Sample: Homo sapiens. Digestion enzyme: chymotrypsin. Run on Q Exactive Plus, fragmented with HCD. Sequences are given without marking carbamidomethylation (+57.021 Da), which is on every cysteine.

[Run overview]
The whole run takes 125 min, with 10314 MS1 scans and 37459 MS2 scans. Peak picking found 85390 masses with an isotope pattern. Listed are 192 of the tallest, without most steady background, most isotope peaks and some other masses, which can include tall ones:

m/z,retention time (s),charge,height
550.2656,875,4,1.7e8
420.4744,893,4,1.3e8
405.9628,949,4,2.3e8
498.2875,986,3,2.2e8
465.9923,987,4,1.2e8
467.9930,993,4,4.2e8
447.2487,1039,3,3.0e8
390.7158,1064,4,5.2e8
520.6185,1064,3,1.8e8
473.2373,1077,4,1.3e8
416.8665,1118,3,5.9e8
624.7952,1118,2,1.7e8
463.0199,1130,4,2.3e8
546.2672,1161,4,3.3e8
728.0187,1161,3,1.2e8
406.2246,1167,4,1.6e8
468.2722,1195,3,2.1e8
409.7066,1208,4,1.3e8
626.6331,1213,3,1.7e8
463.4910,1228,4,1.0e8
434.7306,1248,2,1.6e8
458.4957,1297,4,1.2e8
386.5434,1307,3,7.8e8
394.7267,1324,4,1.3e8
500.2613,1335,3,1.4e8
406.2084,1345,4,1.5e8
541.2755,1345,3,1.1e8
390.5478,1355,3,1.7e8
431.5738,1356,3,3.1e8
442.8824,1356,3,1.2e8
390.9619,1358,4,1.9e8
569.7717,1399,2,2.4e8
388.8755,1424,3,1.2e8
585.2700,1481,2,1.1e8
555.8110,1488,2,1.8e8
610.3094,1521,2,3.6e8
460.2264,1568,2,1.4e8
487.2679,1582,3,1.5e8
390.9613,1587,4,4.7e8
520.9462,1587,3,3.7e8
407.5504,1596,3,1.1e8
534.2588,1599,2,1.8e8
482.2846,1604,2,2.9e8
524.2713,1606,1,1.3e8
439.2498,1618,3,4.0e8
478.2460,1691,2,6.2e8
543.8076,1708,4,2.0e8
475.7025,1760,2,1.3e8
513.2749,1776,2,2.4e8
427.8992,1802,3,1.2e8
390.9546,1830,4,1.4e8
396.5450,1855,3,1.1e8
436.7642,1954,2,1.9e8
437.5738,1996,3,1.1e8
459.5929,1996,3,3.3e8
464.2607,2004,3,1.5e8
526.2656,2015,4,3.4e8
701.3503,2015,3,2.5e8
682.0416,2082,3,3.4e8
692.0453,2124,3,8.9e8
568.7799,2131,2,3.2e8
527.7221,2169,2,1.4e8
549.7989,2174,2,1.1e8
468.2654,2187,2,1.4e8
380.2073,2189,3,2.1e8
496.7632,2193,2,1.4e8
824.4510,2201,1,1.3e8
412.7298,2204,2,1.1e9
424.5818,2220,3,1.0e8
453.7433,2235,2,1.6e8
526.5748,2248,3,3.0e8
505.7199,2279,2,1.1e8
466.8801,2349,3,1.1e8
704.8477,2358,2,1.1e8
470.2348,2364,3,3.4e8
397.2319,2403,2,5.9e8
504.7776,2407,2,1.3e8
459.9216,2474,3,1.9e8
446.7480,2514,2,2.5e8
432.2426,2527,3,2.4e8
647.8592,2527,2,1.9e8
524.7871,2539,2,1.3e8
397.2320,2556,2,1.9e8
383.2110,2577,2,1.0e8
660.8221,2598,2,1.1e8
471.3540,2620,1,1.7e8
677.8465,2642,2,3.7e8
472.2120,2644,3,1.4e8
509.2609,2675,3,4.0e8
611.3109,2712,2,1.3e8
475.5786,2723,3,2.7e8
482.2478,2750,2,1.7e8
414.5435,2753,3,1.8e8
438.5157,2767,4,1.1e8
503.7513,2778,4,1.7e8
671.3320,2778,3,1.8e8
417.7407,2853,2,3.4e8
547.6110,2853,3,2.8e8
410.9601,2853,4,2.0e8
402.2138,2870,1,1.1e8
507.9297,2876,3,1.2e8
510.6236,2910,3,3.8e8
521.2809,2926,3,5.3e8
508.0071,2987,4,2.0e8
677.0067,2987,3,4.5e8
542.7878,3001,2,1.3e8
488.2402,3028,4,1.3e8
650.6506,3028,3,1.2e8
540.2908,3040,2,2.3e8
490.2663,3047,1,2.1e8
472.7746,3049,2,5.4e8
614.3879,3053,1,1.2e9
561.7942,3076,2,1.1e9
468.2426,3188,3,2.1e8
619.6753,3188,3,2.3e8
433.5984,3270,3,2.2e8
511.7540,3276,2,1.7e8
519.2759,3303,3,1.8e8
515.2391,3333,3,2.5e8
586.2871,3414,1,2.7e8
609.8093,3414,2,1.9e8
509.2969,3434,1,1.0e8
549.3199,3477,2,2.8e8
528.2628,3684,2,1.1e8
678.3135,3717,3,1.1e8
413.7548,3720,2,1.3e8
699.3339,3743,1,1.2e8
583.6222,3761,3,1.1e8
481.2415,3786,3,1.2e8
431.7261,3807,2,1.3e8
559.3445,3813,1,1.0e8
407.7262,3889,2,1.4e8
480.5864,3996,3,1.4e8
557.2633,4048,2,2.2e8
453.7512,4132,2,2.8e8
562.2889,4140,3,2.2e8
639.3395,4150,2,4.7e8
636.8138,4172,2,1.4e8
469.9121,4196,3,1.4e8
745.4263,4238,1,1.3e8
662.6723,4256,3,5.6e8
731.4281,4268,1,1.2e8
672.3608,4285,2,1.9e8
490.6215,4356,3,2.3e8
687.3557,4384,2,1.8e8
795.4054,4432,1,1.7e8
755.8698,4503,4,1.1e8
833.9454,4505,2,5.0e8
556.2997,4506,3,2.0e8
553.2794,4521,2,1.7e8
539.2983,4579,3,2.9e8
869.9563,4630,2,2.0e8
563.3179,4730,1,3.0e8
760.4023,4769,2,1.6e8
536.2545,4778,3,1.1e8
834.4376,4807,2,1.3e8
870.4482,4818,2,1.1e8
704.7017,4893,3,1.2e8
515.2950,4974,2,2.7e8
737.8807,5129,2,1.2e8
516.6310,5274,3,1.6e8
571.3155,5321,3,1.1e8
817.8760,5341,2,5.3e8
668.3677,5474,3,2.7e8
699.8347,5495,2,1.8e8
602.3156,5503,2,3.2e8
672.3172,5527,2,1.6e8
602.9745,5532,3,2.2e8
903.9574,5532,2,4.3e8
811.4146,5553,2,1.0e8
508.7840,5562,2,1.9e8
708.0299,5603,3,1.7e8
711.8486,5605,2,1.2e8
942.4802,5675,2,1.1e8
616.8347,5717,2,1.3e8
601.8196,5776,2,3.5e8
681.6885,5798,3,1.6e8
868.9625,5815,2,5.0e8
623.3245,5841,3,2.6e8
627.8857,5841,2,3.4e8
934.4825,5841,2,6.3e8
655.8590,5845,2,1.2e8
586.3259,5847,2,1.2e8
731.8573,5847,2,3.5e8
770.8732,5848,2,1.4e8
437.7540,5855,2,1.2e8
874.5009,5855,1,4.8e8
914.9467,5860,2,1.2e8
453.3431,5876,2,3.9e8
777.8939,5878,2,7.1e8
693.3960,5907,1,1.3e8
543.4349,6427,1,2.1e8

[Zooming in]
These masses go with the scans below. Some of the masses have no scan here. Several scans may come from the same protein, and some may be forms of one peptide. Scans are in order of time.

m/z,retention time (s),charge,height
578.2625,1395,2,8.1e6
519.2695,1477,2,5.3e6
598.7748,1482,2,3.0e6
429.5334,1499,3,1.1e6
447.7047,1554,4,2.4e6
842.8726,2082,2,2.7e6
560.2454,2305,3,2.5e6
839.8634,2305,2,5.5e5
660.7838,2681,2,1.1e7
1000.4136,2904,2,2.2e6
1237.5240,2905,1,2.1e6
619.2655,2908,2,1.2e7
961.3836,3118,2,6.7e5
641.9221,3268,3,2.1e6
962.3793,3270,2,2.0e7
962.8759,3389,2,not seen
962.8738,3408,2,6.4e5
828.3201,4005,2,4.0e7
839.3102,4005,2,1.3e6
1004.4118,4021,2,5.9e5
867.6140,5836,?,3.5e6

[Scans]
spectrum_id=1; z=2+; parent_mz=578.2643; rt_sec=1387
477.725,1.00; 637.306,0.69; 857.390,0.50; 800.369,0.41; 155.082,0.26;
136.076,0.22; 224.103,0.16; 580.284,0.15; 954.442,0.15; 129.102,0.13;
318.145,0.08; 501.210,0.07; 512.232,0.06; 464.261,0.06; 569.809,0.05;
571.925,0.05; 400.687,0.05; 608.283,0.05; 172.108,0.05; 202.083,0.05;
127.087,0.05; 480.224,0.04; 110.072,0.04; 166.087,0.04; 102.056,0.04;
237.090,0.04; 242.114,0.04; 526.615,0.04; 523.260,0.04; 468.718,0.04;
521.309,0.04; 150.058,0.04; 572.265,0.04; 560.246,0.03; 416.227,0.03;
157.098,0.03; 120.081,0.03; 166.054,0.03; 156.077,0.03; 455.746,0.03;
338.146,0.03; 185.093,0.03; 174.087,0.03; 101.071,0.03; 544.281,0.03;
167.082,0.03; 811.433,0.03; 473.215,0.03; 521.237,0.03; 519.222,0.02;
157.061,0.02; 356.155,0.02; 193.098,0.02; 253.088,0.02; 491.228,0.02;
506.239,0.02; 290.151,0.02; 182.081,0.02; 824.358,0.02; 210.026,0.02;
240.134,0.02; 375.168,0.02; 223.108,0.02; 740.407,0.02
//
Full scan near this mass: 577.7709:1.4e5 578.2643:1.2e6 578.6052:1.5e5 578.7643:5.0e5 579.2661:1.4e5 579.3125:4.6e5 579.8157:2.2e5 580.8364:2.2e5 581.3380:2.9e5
Possible sequences:
* GGSPGYGGGR[Methyl]GGY (prob. 85%)
Interpreted peaks: internal PG-28 at 127.087; immonium Y at 136.076; internal PG at 155.082; internal SP-28 at 157.098; internal SP-18 at 167.082; a3 at 174.087; y1 at 182.081; internal SP at 185.093; b3 at 202.083; internal GSP-18 at 224.103; internal GSP at 242.114; internal PGY at 318.145; b5-18 at 338.146; b5 at 356.155; internal PGYG at 375.168; y8^2+ at 400.687; y10^2+ at 477.725; a6 at 491.228; b6-18 at 501.210; y5-17 at 506.239; y11-18^2+ at 512.232; b6 at 519.222; y11^2+ at 521.237; y5 at 523.260; y6 at 580.284; y7 at 637.306; y8 at 800.369; y9 at 857.390; y10 at 954.442

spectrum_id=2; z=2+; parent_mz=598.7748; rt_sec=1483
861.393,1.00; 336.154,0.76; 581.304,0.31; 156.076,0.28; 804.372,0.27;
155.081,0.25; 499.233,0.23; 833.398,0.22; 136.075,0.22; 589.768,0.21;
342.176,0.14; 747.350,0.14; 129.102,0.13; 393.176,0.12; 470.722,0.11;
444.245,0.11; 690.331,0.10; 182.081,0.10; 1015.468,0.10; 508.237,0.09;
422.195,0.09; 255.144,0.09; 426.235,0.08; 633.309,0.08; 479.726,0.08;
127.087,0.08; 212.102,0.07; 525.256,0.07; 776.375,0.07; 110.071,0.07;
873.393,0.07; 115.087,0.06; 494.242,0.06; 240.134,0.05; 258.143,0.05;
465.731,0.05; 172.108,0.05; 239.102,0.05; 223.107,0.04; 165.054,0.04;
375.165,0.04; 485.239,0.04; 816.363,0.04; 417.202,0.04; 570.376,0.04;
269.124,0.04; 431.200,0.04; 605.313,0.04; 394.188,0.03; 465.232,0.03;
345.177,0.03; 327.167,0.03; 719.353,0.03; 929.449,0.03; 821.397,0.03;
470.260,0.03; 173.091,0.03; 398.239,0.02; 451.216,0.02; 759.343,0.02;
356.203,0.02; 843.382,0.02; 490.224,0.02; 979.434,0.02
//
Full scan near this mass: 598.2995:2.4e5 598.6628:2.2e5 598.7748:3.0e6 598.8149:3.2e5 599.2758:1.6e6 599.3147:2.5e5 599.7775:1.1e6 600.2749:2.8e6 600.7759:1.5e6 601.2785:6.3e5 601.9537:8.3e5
Possible sequences:
* GGGR[Dimethyl]GGYGGGGPGY (prob. 85%)
Interpreted peaks: internal GP-28 at 127.087; immonium Y at 136.075; internal GP at 155.081; y1 at 182.081; internal GGP at 212.102; y2 at 239.102; internal GGGP at 269.124; y3 at 336.154; b4 at 356.203; y4-18 at 375.165; y4 at 393.176; b11-18^2+ at 422.195; b11^2+ at 431.200; b12-18^2+ at 470.722; b12^2+ at 479.726; b13-18^2+ at 499.233; b13^2+ at 508.237; precursor-18^2+ at 589.768; a7 at 605.313; b7 at 633.309; b8 at 690.331; a9 at 719.353; b9 at 747.350; a10 at 776.375; b10 at 804.372; a11 at 833.398; b11-18 at 843.382; b11 at 861.393; b13 at 1015.468

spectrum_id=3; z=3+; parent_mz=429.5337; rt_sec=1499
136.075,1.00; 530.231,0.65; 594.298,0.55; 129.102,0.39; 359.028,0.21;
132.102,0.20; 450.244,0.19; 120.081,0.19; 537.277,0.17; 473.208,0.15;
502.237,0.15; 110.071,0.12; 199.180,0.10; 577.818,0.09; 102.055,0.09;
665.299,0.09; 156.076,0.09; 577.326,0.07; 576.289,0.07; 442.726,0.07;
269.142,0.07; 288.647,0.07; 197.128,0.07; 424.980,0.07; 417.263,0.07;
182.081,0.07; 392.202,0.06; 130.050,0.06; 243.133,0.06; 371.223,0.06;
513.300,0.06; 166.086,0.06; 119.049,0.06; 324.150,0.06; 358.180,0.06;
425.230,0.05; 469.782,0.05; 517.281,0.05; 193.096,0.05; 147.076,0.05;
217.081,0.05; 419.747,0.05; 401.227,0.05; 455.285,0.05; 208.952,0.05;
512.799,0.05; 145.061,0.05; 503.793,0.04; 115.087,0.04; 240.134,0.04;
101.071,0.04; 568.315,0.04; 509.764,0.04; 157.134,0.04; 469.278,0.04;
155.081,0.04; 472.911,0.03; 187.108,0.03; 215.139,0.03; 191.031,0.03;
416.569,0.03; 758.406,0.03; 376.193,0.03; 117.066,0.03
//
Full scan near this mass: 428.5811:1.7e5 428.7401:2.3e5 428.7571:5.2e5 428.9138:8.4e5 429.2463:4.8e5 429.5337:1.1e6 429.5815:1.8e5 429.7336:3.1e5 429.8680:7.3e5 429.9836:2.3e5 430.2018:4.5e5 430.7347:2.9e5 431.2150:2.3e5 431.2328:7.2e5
Possible sequences:
* RGGSDGYGSGR[Methyl]GF (prob. 85%)
Interpreted peaks: internal GS-28 at 117.066; immonium F at 120.081; immonium Y at 136.075; internal GS at 145.061; y1 at 166.086; y5^2+ at 269.142; y6-18^2+ at 288.647; b4 at 358.180; y3-17 at 376.193; y4 at 450.244; b5 at 473.208; a6 at 502.237; b6 at 530.231; y5 at 537.277; y6-18 at 576.289; y6 at 594.298

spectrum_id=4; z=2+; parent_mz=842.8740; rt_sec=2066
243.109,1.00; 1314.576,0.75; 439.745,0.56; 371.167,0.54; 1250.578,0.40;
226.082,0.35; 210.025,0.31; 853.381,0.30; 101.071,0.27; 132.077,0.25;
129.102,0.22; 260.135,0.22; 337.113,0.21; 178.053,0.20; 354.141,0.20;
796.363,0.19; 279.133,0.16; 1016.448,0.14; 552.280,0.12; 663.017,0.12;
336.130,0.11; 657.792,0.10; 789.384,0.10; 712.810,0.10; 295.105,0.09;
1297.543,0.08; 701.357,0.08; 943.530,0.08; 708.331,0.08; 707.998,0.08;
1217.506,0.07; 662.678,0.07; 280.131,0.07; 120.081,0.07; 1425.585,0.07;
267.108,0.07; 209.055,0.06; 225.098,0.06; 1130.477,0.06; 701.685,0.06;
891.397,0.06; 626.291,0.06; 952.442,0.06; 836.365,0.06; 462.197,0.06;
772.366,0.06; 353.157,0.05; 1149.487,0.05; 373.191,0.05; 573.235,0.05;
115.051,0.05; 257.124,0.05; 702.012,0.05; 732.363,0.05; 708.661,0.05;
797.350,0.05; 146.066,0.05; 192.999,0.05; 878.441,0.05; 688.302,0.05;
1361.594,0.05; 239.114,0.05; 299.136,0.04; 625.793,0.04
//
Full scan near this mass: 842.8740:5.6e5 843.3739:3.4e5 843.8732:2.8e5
Possible sequences:
* NQQPSNYGPM[Oxidation]KSGNF (prob. 99%)
Interpreted peaks: immonium Q at 101.071; immonium F at 120.081; b2-18 at 225.098; b2-17 at 226.082; b2 at 243.109; internal QQ at 257.124; y2 at 280.131; internal PSN at 299.136; b3-18 at 353.157; b3-17 at 354.141; b3 at 371.167; internal PM[Oxidation]K at 373.191; internal PSNY at 462.197; y5 at 552.280; y12-64^2+ at 625.793; y12-64^2+ 13C at 626.291; y12^2+ at 657.792; y13-18^2+ at 712.810; y7-64 at 732.363; y8-64 at 789.384; y7 at 796.363; y8-17 at 836.365; y8 at 853.381; y9 at 1016.448; y10 at 1130.477; y12-64 at 1250.578; y12-17 at 1297.543; y12 at 1314.576

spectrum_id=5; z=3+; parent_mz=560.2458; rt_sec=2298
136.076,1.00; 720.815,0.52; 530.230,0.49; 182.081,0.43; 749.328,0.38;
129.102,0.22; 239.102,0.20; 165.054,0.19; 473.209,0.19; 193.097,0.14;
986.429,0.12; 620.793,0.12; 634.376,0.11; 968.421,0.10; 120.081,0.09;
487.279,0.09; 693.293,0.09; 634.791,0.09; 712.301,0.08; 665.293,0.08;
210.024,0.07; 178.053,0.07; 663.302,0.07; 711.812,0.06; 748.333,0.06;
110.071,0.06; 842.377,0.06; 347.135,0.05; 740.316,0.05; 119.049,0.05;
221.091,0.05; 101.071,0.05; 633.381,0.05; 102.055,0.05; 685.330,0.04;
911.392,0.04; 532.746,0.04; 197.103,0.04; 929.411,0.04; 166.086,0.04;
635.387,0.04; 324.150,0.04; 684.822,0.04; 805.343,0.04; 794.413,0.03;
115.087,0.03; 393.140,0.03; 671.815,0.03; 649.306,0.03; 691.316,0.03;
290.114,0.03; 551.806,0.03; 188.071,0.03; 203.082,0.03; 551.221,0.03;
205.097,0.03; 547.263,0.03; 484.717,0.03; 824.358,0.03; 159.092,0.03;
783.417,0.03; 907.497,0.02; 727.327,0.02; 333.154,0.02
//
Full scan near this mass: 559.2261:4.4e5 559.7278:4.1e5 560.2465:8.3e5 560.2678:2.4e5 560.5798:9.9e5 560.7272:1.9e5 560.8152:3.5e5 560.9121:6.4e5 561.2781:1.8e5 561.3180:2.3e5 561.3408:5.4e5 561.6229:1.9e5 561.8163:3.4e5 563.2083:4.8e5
Against scan 3, the neutral mass is about 392.14 Da heavier. The peaks in common include that scan's b5 and b6. Moved by the same mass: scan 3's y4 to 842.377 (y8 here), y5 to 929.411 (y9 here), y6 to 986.429 (y10 here).
Possible sequences:
* RGGSDGYGSGR[Methyl]GFGDGY (prob. 85%)
Interpreted peaks: immonium F at 120.081; immonium Y at 136.076; y1 at 182.081; b2-17 at 197.103; internal GF at 205.097; y2-18 at 221.091; y2 at 239.102; y4-18 at 393.140; b5 at 473.209; y10-18^2+ at 484.717; b6 at 530.230; b11^2+ at 532.746; b13^2+ at 634.791; b14^2+ at 663.302; b7 at 693.293; b15-18^2+ at 711.812; b15-17^2+ at 712.301; b15^2+ at 720.815; b16-18^2+ at 740.316; b16^2+ at 749.328; y8 at 842.377; y9-18 at 911.392; y9 at 929.411; y10-18 at 968.421; y10 at 986.429

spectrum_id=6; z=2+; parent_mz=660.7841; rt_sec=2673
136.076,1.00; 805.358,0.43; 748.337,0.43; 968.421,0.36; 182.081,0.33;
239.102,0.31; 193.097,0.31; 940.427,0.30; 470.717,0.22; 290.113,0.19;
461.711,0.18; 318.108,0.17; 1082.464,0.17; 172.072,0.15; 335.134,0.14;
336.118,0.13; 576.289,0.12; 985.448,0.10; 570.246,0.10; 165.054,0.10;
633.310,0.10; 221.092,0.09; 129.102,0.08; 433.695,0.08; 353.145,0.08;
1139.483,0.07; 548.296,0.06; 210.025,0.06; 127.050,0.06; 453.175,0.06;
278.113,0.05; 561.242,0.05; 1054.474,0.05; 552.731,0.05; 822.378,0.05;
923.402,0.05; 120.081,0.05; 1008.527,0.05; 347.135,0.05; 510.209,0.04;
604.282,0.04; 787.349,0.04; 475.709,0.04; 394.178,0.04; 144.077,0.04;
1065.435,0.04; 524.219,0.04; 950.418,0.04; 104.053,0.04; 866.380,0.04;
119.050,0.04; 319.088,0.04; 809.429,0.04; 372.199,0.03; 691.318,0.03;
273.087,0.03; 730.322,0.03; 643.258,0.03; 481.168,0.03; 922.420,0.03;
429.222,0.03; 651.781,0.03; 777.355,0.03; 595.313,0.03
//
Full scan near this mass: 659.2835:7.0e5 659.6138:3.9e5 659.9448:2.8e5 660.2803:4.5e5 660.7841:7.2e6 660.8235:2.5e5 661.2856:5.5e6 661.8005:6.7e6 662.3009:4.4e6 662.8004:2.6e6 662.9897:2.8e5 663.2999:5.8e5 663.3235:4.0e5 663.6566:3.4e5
Possible sequences:
* GSGR[Methyl]GFGDGYNGY (prob. 85%)
Interpreted peaks: immonium F at 120.081; b2-18 at 127.050; immonium Y at 136.076; internal NG-28 at 144.077; internal NG at 172.072; y1 at 182.081; y2-18 at 221.092; y2 at 239.102; internal YN at 278.113; y3-18 at 335.134; y3-17 at 336.118; y3 at 353.145; b4 at 372.199; b9-18^2+ at 394.178; b5 at 429.222; b10-18^2+ at 475.709; a6 at 548.296; b12-18^2+ at 561.242; b12^2+ at 570.246; b6 at 576.289; b7 at 633.310; precursor-18^2+ at 651.781; b8-18 at 730.322; b8 at 748.337; b9-18 at 787.349; b9 at 805.358; a10 at 940.427; b10-18 at 950.418; b10 at 968.421; a11 at 1054.474; b11-17 at 1065.435; b11 at 1082.464; b12 at 1139.483

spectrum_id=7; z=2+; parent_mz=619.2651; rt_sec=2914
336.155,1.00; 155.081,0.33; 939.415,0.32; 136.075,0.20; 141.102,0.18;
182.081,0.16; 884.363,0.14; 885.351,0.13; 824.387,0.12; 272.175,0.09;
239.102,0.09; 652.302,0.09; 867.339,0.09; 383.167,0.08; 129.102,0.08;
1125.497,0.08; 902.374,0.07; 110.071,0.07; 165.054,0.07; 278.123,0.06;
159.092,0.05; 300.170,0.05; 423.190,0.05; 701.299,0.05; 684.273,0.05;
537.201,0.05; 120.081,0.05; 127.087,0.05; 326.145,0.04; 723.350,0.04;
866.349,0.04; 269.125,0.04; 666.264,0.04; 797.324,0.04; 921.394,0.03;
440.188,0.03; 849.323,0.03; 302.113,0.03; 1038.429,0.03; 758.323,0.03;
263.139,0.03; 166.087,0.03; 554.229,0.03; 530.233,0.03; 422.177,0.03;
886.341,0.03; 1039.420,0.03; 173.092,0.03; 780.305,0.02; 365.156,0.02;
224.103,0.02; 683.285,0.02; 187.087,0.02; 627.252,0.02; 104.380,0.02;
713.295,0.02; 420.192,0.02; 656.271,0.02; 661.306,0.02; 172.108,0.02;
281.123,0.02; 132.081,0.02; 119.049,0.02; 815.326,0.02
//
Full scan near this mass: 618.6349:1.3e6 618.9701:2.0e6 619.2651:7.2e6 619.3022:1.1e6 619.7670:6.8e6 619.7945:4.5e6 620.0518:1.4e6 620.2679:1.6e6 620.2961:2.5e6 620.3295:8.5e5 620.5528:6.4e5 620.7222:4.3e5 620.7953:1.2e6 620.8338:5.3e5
Possible sequences:
* GGGPGGGNFGGSPGY (prob. 99%)
Interpreted peaks: immonium F at 120.081; internal GP-28 at 127.087; immonium Y at 136.075; internal GP at 155.081; y1 at 182.081; y2 at 239.102; b4 at 269.125; b5 at 326.145; y3 at 336.155; b6-18 at 365.156; b6 at 383.167; b7-18 at 422.177; y4 at 423.190; b7 at 440.188; internal PGGGNF at 530.233; b8-17 at 537.201; b8 at 554.229; b9-18 at 683.285; b9-17 at 684.273; b9 at 701.299; b10 at 758.323; b12-18 at 884.363; b12-17 at 885.351; b12 at 902.374; b14-18 at 1038.429; b14-17 at 1039.420

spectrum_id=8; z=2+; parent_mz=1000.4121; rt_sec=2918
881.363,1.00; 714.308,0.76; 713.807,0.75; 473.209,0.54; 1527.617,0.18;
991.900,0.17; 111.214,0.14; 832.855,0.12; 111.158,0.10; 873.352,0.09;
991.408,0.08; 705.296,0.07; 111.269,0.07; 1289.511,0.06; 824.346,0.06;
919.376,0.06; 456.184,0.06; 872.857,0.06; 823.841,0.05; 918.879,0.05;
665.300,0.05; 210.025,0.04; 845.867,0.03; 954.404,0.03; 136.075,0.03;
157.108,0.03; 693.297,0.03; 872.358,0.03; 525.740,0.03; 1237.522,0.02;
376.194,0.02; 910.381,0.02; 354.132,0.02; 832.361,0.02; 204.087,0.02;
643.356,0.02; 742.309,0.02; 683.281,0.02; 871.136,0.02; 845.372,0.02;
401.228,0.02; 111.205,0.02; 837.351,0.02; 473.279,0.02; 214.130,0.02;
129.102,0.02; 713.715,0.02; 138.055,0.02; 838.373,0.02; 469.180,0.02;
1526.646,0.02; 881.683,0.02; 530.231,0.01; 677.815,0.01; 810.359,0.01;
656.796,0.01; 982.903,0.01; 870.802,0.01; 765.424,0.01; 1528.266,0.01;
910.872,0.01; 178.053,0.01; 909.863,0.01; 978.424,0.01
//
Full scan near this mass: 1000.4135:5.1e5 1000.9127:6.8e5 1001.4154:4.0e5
Against scan 5, the neutral mass is about 321.09 Da heavier. The peaks in common include scan 5's b5, b6 and b7. Moved by the same mass, divided by the ion's charge: scan 5's b14^2+ to 823.841 (b17^2+ here), b15^2+ to 881.363 (b18^2+ here), b16^2+ to 909.863 (b19^2+ here).
Possible sequences:
* RGGSDGYGSGRGFGDGYN[Deamidated]GY (prob. 98%)
Interpreted peaks: immonium Y at 136.075; b2 at 214.130; y3 at 354.132; b5-17 at 456.184; b5 at 473.209; b11^2+ at 525.740; b6 at 530.231; a7 at 665.300; b7 at 693.297; b15-17^2+ at 705.296; b15^2+ at 713.807; b15^2+ 13C at 714.308; b16^2+ at 742.309; b17^2+ at 823.841; b17^2+ 13C at 824.346; b9 at 837.351; b18-18^2+ at 872.358; b18-17^2+ at 872.857; b18-17^2+ 13C at 873.352; b18^2+ at 881.363; b19^2+ at 909.863; precursor-18^2+ at 991.408; precursor-17^2+ at 991.900; b13-17 at 1237.522; y13-18 at 1289.511; y15 at 1527.617

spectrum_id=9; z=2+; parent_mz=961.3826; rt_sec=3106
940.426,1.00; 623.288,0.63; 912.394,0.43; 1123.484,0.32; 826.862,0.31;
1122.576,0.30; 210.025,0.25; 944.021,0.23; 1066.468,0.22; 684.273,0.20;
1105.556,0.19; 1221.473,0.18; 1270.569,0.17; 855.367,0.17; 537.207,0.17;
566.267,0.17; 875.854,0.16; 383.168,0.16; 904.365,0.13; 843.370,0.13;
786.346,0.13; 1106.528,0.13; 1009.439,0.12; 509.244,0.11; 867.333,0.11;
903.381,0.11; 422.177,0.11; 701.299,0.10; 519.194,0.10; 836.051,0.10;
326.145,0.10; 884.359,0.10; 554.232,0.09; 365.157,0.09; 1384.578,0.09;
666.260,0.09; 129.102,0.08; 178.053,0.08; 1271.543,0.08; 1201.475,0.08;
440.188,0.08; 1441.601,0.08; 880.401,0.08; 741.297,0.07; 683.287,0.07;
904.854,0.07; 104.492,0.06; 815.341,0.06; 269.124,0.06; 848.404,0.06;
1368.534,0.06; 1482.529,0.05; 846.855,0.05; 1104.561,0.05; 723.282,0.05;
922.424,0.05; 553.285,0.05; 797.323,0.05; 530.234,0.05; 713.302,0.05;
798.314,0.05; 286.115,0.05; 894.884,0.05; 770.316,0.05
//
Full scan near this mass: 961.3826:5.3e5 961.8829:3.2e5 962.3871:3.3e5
Compared with scan 7, this peptide measures about 684.24 Da heavier. The peaks in common include scan 7's b4, b5, b6, b7, b8 and b9.
Possible sequences:
* GGGPGGGNFGGS[Phospho]PGYGGGRGGY (prob. 99%)
Interpreted peaks: b4 at 269.124; internal GGGN at 286.115; b5 at 326.145; b6-18 at 365.157; b6 at 383.168; b7-18 at 422.177; b7 at 440.188; y5 at 509.244; internal PGGGNF at 530.234; b8-17 at 537.207; b8 at 554.232; y6 at 566.267; y7 at 623.288; b9-18 at 683.287; b9-17 at 684.273; b9 at 701.299; b10-17 at 741.297; y8 at 786.346; b11-18 at 797.323; b11-17 at 798.314; b11 at 815.341; y19-98^2+ at 826.862; y9 at 843.370; y20-98^2+ at 855.367; y19-17^2+ at 867.333; y19^2+ at 875.854; b12-98 at 884.359; y20^2+ at 904.365; precursor-98^2+ at 912.394; y10 at 940.426; y11-98 at 1009.439; y12-98 at 1066.468; y13-98 at 1123.484; y13 at 1221.473; y14-98 at 1270.569; y14 at 1368.534

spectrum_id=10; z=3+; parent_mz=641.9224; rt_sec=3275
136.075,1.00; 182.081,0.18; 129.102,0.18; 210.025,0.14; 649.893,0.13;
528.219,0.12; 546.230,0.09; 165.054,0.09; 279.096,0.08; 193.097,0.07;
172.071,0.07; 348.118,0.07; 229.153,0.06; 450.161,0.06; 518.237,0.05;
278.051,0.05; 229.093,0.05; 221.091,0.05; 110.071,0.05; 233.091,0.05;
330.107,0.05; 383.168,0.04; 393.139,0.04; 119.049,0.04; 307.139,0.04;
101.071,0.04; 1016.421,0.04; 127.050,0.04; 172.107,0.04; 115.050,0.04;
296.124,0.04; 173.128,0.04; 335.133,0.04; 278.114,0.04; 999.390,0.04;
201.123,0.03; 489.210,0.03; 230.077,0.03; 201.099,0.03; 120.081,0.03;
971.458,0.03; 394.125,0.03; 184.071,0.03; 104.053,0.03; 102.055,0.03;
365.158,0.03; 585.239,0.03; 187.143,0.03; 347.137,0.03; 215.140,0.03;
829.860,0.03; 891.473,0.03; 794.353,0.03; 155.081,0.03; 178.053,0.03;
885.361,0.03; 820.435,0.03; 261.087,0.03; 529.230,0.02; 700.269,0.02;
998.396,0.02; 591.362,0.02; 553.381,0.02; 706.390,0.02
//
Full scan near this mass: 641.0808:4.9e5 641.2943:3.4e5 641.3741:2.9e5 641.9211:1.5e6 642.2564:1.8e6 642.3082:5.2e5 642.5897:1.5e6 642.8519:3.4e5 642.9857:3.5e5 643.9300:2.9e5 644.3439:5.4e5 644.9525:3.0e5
Possible sequences:
* GGGGPGYGNQGGGYGGGYDNY (prob. 90%)
Interpreted peaks: immonium Q at 101.071; b2 at 115.050; immonium Y at 136.075; internal GP at 155.081; b3 at 172.071; y1 at 182.081; internal GY-28 at 193.097; a4 at 201.099; internal GY at 221.091; b4 at 229.093; internal DN at 230.077; y2-18 at 278.114; y2-17 at 279.096; y2 at 296.124; internal YGN at 335.133; b6-18 at 365.158; b6 at 383.168; y3-18 at 393.139; y3-17 at 394.125; internal GYDN at 450.161; internal PGYGN at 489.210; a7 at 518.237; b7-18 at 528.219; b7 at 546.230; b8-18 at 585.239; b9-17 at 700.269; b13-17 at 999.390; b13 at 1016.421

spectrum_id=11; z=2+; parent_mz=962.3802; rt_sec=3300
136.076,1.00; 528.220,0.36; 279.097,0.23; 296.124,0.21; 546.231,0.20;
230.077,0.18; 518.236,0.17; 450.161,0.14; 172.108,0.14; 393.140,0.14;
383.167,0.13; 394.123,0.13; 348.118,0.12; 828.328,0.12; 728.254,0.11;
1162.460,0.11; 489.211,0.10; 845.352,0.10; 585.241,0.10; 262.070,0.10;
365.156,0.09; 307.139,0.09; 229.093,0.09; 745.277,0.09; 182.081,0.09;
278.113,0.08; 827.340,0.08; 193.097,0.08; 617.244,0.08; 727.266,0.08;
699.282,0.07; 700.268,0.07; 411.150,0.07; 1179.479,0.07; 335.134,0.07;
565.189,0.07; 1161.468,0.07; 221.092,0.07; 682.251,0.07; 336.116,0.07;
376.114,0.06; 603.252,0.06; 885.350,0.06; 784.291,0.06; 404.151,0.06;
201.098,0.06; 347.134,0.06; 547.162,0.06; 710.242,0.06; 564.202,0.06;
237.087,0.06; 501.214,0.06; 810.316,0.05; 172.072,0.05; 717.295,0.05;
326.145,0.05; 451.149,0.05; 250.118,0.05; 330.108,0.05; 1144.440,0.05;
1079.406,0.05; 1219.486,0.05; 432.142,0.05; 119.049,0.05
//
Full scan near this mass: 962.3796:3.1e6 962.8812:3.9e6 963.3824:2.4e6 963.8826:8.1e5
The same neutral mass as scan 10, at another charge and at about the same time. Recurring here: scan 10's b3, b4, b6, b7, y1 and y2.
Possible sequences:
* GGGGPGYGNQGGGYGGGYDNY (prob. 99%)
Interpreted peaks: immonium Y at 136.076; b3 at 172.072; y1 at 182.081; internal GY-28 at 193.097; a4 at 201.098; internal GY at 221.092; b4 at 229.093; internal DN at 230.077; y2-18 at 278.113; y2-17 at 279.097; y2 at 296.124; b5 at 326.145; internal YGN at 335.134; internal GYD at 336.116; b6-18 at 365.156; b6 at 383.167; y3-18 at 393.140; y3-17 at 394.123; y3 at 411.150; internal GYDN at 450.161; internal PGYGN at 489.211; a7 at 518.236; b7-18 at 528.220; b7 at 546.231; b8-18 at 585.241; b8 at 603.252; b9-18 at 699.282; b9-17 at 700.268; b9 at 717.295; y7-18 at 727.266; y7-17 at 728.254; y7 at 745.277; b10-18 at 827.340; b10-17 at 828.328; b10 at 845.352; b11-17 at 885.350; y11 at 1079.406; b14-18 at 1161.468; b14-17 at 1162.460; b14 at 1179.479; b15-17 at 1219.486

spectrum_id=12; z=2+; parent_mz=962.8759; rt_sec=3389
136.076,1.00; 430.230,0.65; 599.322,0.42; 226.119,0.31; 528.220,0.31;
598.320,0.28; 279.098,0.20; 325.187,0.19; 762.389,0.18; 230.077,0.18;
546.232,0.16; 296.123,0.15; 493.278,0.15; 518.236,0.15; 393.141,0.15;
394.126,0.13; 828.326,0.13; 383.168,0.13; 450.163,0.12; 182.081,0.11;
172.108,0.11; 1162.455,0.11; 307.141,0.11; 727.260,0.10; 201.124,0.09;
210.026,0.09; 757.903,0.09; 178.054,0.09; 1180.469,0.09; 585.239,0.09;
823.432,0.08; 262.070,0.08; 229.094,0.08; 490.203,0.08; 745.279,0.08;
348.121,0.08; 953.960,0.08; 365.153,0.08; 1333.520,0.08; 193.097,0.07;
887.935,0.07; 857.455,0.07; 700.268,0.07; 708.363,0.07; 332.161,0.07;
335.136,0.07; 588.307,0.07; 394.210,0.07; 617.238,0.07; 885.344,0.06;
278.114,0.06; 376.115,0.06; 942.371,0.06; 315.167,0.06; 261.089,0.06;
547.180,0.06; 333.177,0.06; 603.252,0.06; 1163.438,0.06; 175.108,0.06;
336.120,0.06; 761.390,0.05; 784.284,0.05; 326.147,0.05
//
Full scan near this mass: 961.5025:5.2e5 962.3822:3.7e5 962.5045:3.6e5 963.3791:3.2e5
Relative to scan 11, the neutral mass is about 0.99 Da heavier. Shared peaks include that scan's b4, b5, b6, b7, b8, y1, y2 and y7. Moved by the same mass: scan 11's b14 to 1180.469.
Possible sequences:
* GGGGPGYGN[Deamidated]QGGGYGGGYDNY (prob. 70%)
* GGGGPGYGNQ[Deamidated]GGGYGGGYDNY (prob. 15%)
Interpreted peaks (best match): immonium Y at 136.076; y1 at 182.081; b4 at 229.094; internal DN at 230.077; y2-18 at 278.114; y2-17 at 279.098; y2 at 296.123; b5 at 326.147; internal GGGY at 335.136; internal YGN[Deamidated] at 336.120; b6-18 at 365.153; b6 at 383.168; y3-18 at 393.141; y3-17 at 394.126; internal GYDN at 450.163; a7 at 518.236; b7-18 at 528.220; b7 at 546.232; b8-18 at 585.239; b8 at 603.252; b9-18 at 700.268; y7 at 745.279; b10-18 at 828.326; b11-18 at 885.344; b12-18 at 942.371; b14-18 at 1162.455; b14-17 at 1163.438; b14 at 1180.469; b17-18 at 1333.520

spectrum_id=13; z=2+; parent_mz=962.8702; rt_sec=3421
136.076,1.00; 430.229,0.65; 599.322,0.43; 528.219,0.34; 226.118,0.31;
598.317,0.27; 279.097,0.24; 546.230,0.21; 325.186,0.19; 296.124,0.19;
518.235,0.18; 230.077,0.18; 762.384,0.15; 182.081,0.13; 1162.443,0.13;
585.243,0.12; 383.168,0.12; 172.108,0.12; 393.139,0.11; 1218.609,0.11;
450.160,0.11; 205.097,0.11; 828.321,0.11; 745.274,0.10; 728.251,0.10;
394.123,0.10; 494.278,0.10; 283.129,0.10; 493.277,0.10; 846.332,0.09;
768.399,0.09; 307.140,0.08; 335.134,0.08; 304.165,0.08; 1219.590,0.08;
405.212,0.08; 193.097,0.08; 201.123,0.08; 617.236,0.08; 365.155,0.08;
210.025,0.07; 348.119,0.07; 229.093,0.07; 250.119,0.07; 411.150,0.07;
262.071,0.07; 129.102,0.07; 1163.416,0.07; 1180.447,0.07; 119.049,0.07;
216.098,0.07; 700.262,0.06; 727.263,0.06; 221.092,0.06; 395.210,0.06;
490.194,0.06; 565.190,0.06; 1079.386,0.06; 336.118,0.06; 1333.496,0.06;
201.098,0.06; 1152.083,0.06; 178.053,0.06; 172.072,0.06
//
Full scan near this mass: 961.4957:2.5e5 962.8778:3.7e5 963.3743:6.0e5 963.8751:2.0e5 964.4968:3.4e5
Against scan 11, this peptide measures about 0.98 Da heavier. The peaks in common include that scan's b3, b4, b6, b7, y1, y2, y3 and y7. Moved by the same mass: scan 11's b10 to 846.332.
Possible sequences:
* GGGGPGYGN[Deamidated]QGGGYGGGYDNY (prob. 70%)
* GGGGPGYGNQ[Deamidated]GGGYGGGYDNY (prob. 15%)
Interpreted peaks (best match): immonium Y at 136.076; b3 at 172.072; y1 at 182.081; internal GY-28 at 193.097; a4 at 201.098; internal GY at 221.092; b4 at 229.093; internal DN at 230.077; y2-17 at 279.097; y2 at 296.124; internal GGGY at 335.134; internal YGN[Deamidated] at 336.118; b6-18 at 365.155; b6 at 383.168; y3-18 at 393.139; y3-17 at 394.123; y3 at 411.150; internal GYDN at 450.160; internal PGYGN[Deamidated] at 490.194; a7 at 518.235; b7-18 at 528.219; b7 at 546.230; b8-18 at 585.243; b9-18 at 700.262; y7-18 at 727.263; y7-17 at 728.251; y7 at 745.274; b10-18 at 828.321; b10 at 846.332; b14-18 at 1162.443

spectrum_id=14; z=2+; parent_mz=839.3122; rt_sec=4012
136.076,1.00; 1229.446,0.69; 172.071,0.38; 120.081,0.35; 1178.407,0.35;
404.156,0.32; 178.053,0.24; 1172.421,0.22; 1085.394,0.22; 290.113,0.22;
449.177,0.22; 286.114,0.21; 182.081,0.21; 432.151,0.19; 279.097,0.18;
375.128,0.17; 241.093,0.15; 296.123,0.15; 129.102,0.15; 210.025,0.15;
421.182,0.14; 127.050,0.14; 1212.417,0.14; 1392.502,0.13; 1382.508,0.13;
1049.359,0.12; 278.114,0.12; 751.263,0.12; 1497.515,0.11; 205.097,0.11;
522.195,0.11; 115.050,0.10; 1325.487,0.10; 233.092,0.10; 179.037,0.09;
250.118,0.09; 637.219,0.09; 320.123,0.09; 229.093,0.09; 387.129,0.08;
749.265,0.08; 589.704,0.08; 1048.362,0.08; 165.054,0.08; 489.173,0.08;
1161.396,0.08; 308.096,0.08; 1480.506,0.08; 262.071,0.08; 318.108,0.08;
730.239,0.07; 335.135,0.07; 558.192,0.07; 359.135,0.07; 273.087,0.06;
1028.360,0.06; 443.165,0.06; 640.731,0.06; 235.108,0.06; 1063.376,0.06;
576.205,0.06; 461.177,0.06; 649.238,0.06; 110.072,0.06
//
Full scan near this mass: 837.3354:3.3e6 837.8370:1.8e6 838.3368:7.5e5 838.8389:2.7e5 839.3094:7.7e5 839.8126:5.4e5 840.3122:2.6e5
Possible sequences:
* GGGNYGSGNYNDFGNY with a sodium ion in place of a proton (+21.982 Da) (unlocalised) (prob. 90%)
Interpreted peaks: b2 at 115.050; immonium F at 120.081; immonium Y at 136.076; b3 at 172.071; y1 at 182.081; internal FG at 205.097; internal GGN at 229.093; y2-18 at 278.114; y2-17 at 279.097; b4 at 286.114; y2 at 296.123; y3-18 at 335.135; a5 at 421.182; b5-17 at 432.151; b5 at 449.177; b6-17 at 489.173; b7-17 at 576.205; y5 at 637.219; y6 at 751.263; y8 at 1028.360; y9 at 1085.394; b12-17 at 1161.396; y10 at 1172.421; b12 at 1178.407; y11-17 at 1212.417; y11 at 1229.446; b13 at 1325.487; b14 at 1382.508; y12 at 1392.502

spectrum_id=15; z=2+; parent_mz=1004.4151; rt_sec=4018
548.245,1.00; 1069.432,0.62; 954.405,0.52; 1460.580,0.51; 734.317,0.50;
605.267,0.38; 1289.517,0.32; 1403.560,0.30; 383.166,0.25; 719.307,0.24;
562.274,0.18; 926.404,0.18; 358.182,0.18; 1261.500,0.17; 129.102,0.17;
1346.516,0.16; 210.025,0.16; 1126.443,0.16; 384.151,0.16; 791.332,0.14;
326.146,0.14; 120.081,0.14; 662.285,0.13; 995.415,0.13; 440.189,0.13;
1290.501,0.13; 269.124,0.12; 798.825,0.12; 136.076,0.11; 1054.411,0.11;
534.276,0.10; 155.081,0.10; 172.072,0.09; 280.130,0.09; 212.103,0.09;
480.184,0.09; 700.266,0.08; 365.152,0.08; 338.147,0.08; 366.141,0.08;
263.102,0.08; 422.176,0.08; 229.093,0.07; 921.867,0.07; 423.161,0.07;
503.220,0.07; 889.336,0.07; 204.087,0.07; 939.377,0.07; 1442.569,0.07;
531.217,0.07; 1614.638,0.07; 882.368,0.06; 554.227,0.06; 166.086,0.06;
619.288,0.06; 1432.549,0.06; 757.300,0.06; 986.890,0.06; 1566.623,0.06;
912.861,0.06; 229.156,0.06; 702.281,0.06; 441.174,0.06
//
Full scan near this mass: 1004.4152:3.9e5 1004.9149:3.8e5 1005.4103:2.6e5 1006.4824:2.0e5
Possible sequences:
* GSGRGFGDGYN[Deamidated]GYGGGPGGGNF (prob. 99%)
Interpreted peaks: immonium F at 120.081; immonium Y at 136.076; internal GP at 155.081; y1 at 166.086; internal GN at 172.072; internal GGP at 212.103; internal GGN at 229.093; y2-17 at 263.102; internal GGGP at 269.124; y2 at 280.130; b4 at 358.182; internal PGGGN at 383.166; y6-17 at 531.217; a6 at 534.276; y6 at 548.245; b6 at 562.274; y7 at 605.267; b7 at 619.288; y8 at 662.285; b15^2+ at 702.281; y9 at 719.307; b8 at 734.317; b9 at 791.332; b18-18^2+ at 798.825; y10 at 882.368; b21-18^2+ at 912.861; b21^2+ at 921.867; a10 at 926.404; y11 at 939.377; b10 at 954.405; precursor-18^2+ at 995.415; y12 at 1054.411; b11 at 1069.432; b12 at 1126.443; b13 at 1289.517; b14 at 1346.516; b15 at 1403.560; b16-18 at 1442.569; b16 at 1460.580; b18 at 1614.638

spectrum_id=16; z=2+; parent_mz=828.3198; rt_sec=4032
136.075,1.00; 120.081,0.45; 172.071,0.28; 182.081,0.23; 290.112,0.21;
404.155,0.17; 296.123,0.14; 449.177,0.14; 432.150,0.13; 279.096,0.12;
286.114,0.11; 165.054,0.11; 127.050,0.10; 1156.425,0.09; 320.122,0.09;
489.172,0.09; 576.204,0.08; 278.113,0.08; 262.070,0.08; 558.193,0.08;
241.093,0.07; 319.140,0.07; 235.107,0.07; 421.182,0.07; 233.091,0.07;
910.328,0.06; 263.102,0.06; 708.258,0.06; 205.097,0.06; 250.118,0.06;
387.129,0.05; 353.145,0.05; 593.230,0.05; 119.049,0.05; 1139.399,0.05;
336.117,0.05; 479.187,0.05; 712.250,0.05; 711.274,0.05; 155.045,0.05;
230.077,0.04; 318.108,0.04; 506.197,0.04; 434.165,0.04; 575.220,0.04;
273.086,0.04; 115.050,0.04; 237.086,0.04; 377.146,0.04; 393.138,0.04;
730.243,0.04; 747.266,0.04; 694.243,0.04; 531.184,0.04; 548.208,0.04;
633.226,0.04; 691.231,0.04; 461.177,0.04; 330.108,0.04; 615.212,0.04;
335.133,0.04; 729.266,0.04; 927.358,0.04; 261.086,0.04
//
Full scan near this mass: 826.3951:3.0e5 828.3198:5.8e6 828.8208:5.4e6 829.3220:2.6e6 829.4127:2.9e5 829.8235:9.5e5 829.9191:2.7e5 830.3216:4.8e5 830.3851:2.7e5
Relative to scan 14, this peptide measures about 21.98 Da lighter. Shared peaks include scan 14's b2, b3, b4, b5, y1 and y2. Shifted by that mass: scan 14's b12 to 1156.425.
Possible sequences:
* GGGNYGSGNYNDFGNY (prob. 99%)
Interpreted peaks: b2 at 115.050; immonium F at 120.081; immonium Y at 136.075; b3 at 172.071; y1 at 182.081; internal FG at 205.097; internal ND at 230.077; internal DF-28 at 235.107; internal DF at 263.102; y2-18 at 278.113; y2-17 at 279.096; b4 at 286.114; y2 at 296.123; internal FGN at 319.140; internal DFG at 320.122; y3-18 at 335.133; y3-17 at 336.117; y3 at 353.145; internal NDF at 377.146; internal YND at 393.138; a5 at 421.182; b5-17 at 432.150; internal NDFG at 434.165; b5 at 449.177; b6-17 at 489.172; b6 at 506.197; b7-18 at 575.220; b7-17 at 576.204; b7 at 593.230; b8-17 at 633.226; y6-18 at 711.274; y6-17 at 712.250; b9-17 at 747.266; b10-17 at 910.328; b10 at 927.358; b12-17 at 1139.399; b12 at 1156.425

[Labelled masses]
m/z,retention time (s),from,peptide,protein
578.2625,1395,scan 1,GGSPGYGGGR[Methyl]GGY,HNRNPA2B1
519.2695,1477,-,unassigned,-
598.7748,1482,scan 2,GGGR[Dimethyl]GGYGGGGPGY,HNRNPA2B1
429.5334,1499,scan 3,RGGSDGYGSGR[Methyl]GF,HNRNPA2B1
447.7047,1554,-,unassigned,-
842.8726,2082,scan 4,NQQPSNYGPM[Oxidation]KSGNF,HNRNPA2B1
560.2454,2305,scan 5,RGGSDGYGSGR[Methyl]GFGDGY,HNRNPA2B1
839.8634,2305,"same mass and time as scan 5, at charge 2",RGGSDGYGSGR[Methyl]GFGDGY,HNRNPA2B1
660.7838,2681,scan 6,GSGR[Methyl]GFGDGYNGY,HNRNPA2B1
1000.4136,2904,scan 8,RGGSDGYGSGRGFGDGYN[Deamidated]GY,HNRNPA2B1
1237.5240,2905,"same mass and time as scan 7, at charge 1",GGGPGGGNFGGSPGY,HNRNPA2B1
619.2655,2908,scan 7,GGGPGGGNFGGSPGY,HNRNPA2B1
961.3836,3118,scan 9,GGGPGGGNFGGS[Phospho]PGYGGGRGGY,HNRNPA2B1
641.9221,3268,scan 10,GGGGPGYGNQGGGYGGGYDNY,HNRNPA2B1
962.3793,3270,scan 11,GGGGPGYGNQGGGYGGGYDNY,HNRNPA2B1
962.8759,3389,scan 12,GGGGPGYGN[Deamidated]QGGGYGGGYDNY (site uncertain),HNRNPA2B1
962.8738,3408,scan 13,GGGGPGYGN[Deamidated]QGGGYGGGYDNY (site uncertain),HNRNPA2B1
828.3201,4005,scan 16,GGGNYGSGNYNDFGNY,HNRNPA2B1
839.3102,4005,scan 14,"GGGNYGSGNYNDFGNY, carrying a sodium ion in place of a proton (+21.982 Da) at an undetermined site",HNRNPA2B1
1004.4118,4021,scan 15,GSGRGFGDGYN[Deamidated]GYGGGPGGGNF,HNRNPA2B1
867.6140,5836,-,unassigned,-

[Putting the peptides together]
- Scans 1, 2, 3, 4, 5, 6, 7, 8, 9, 10, 11, 12, 13, 14, 15 and 16: 12 peptides of Heterogeneous nuclear ribonucleoproteins A2/B1 (HNRNPA2B1, P22626). These scans cover residues 228-321 of its 353 residues.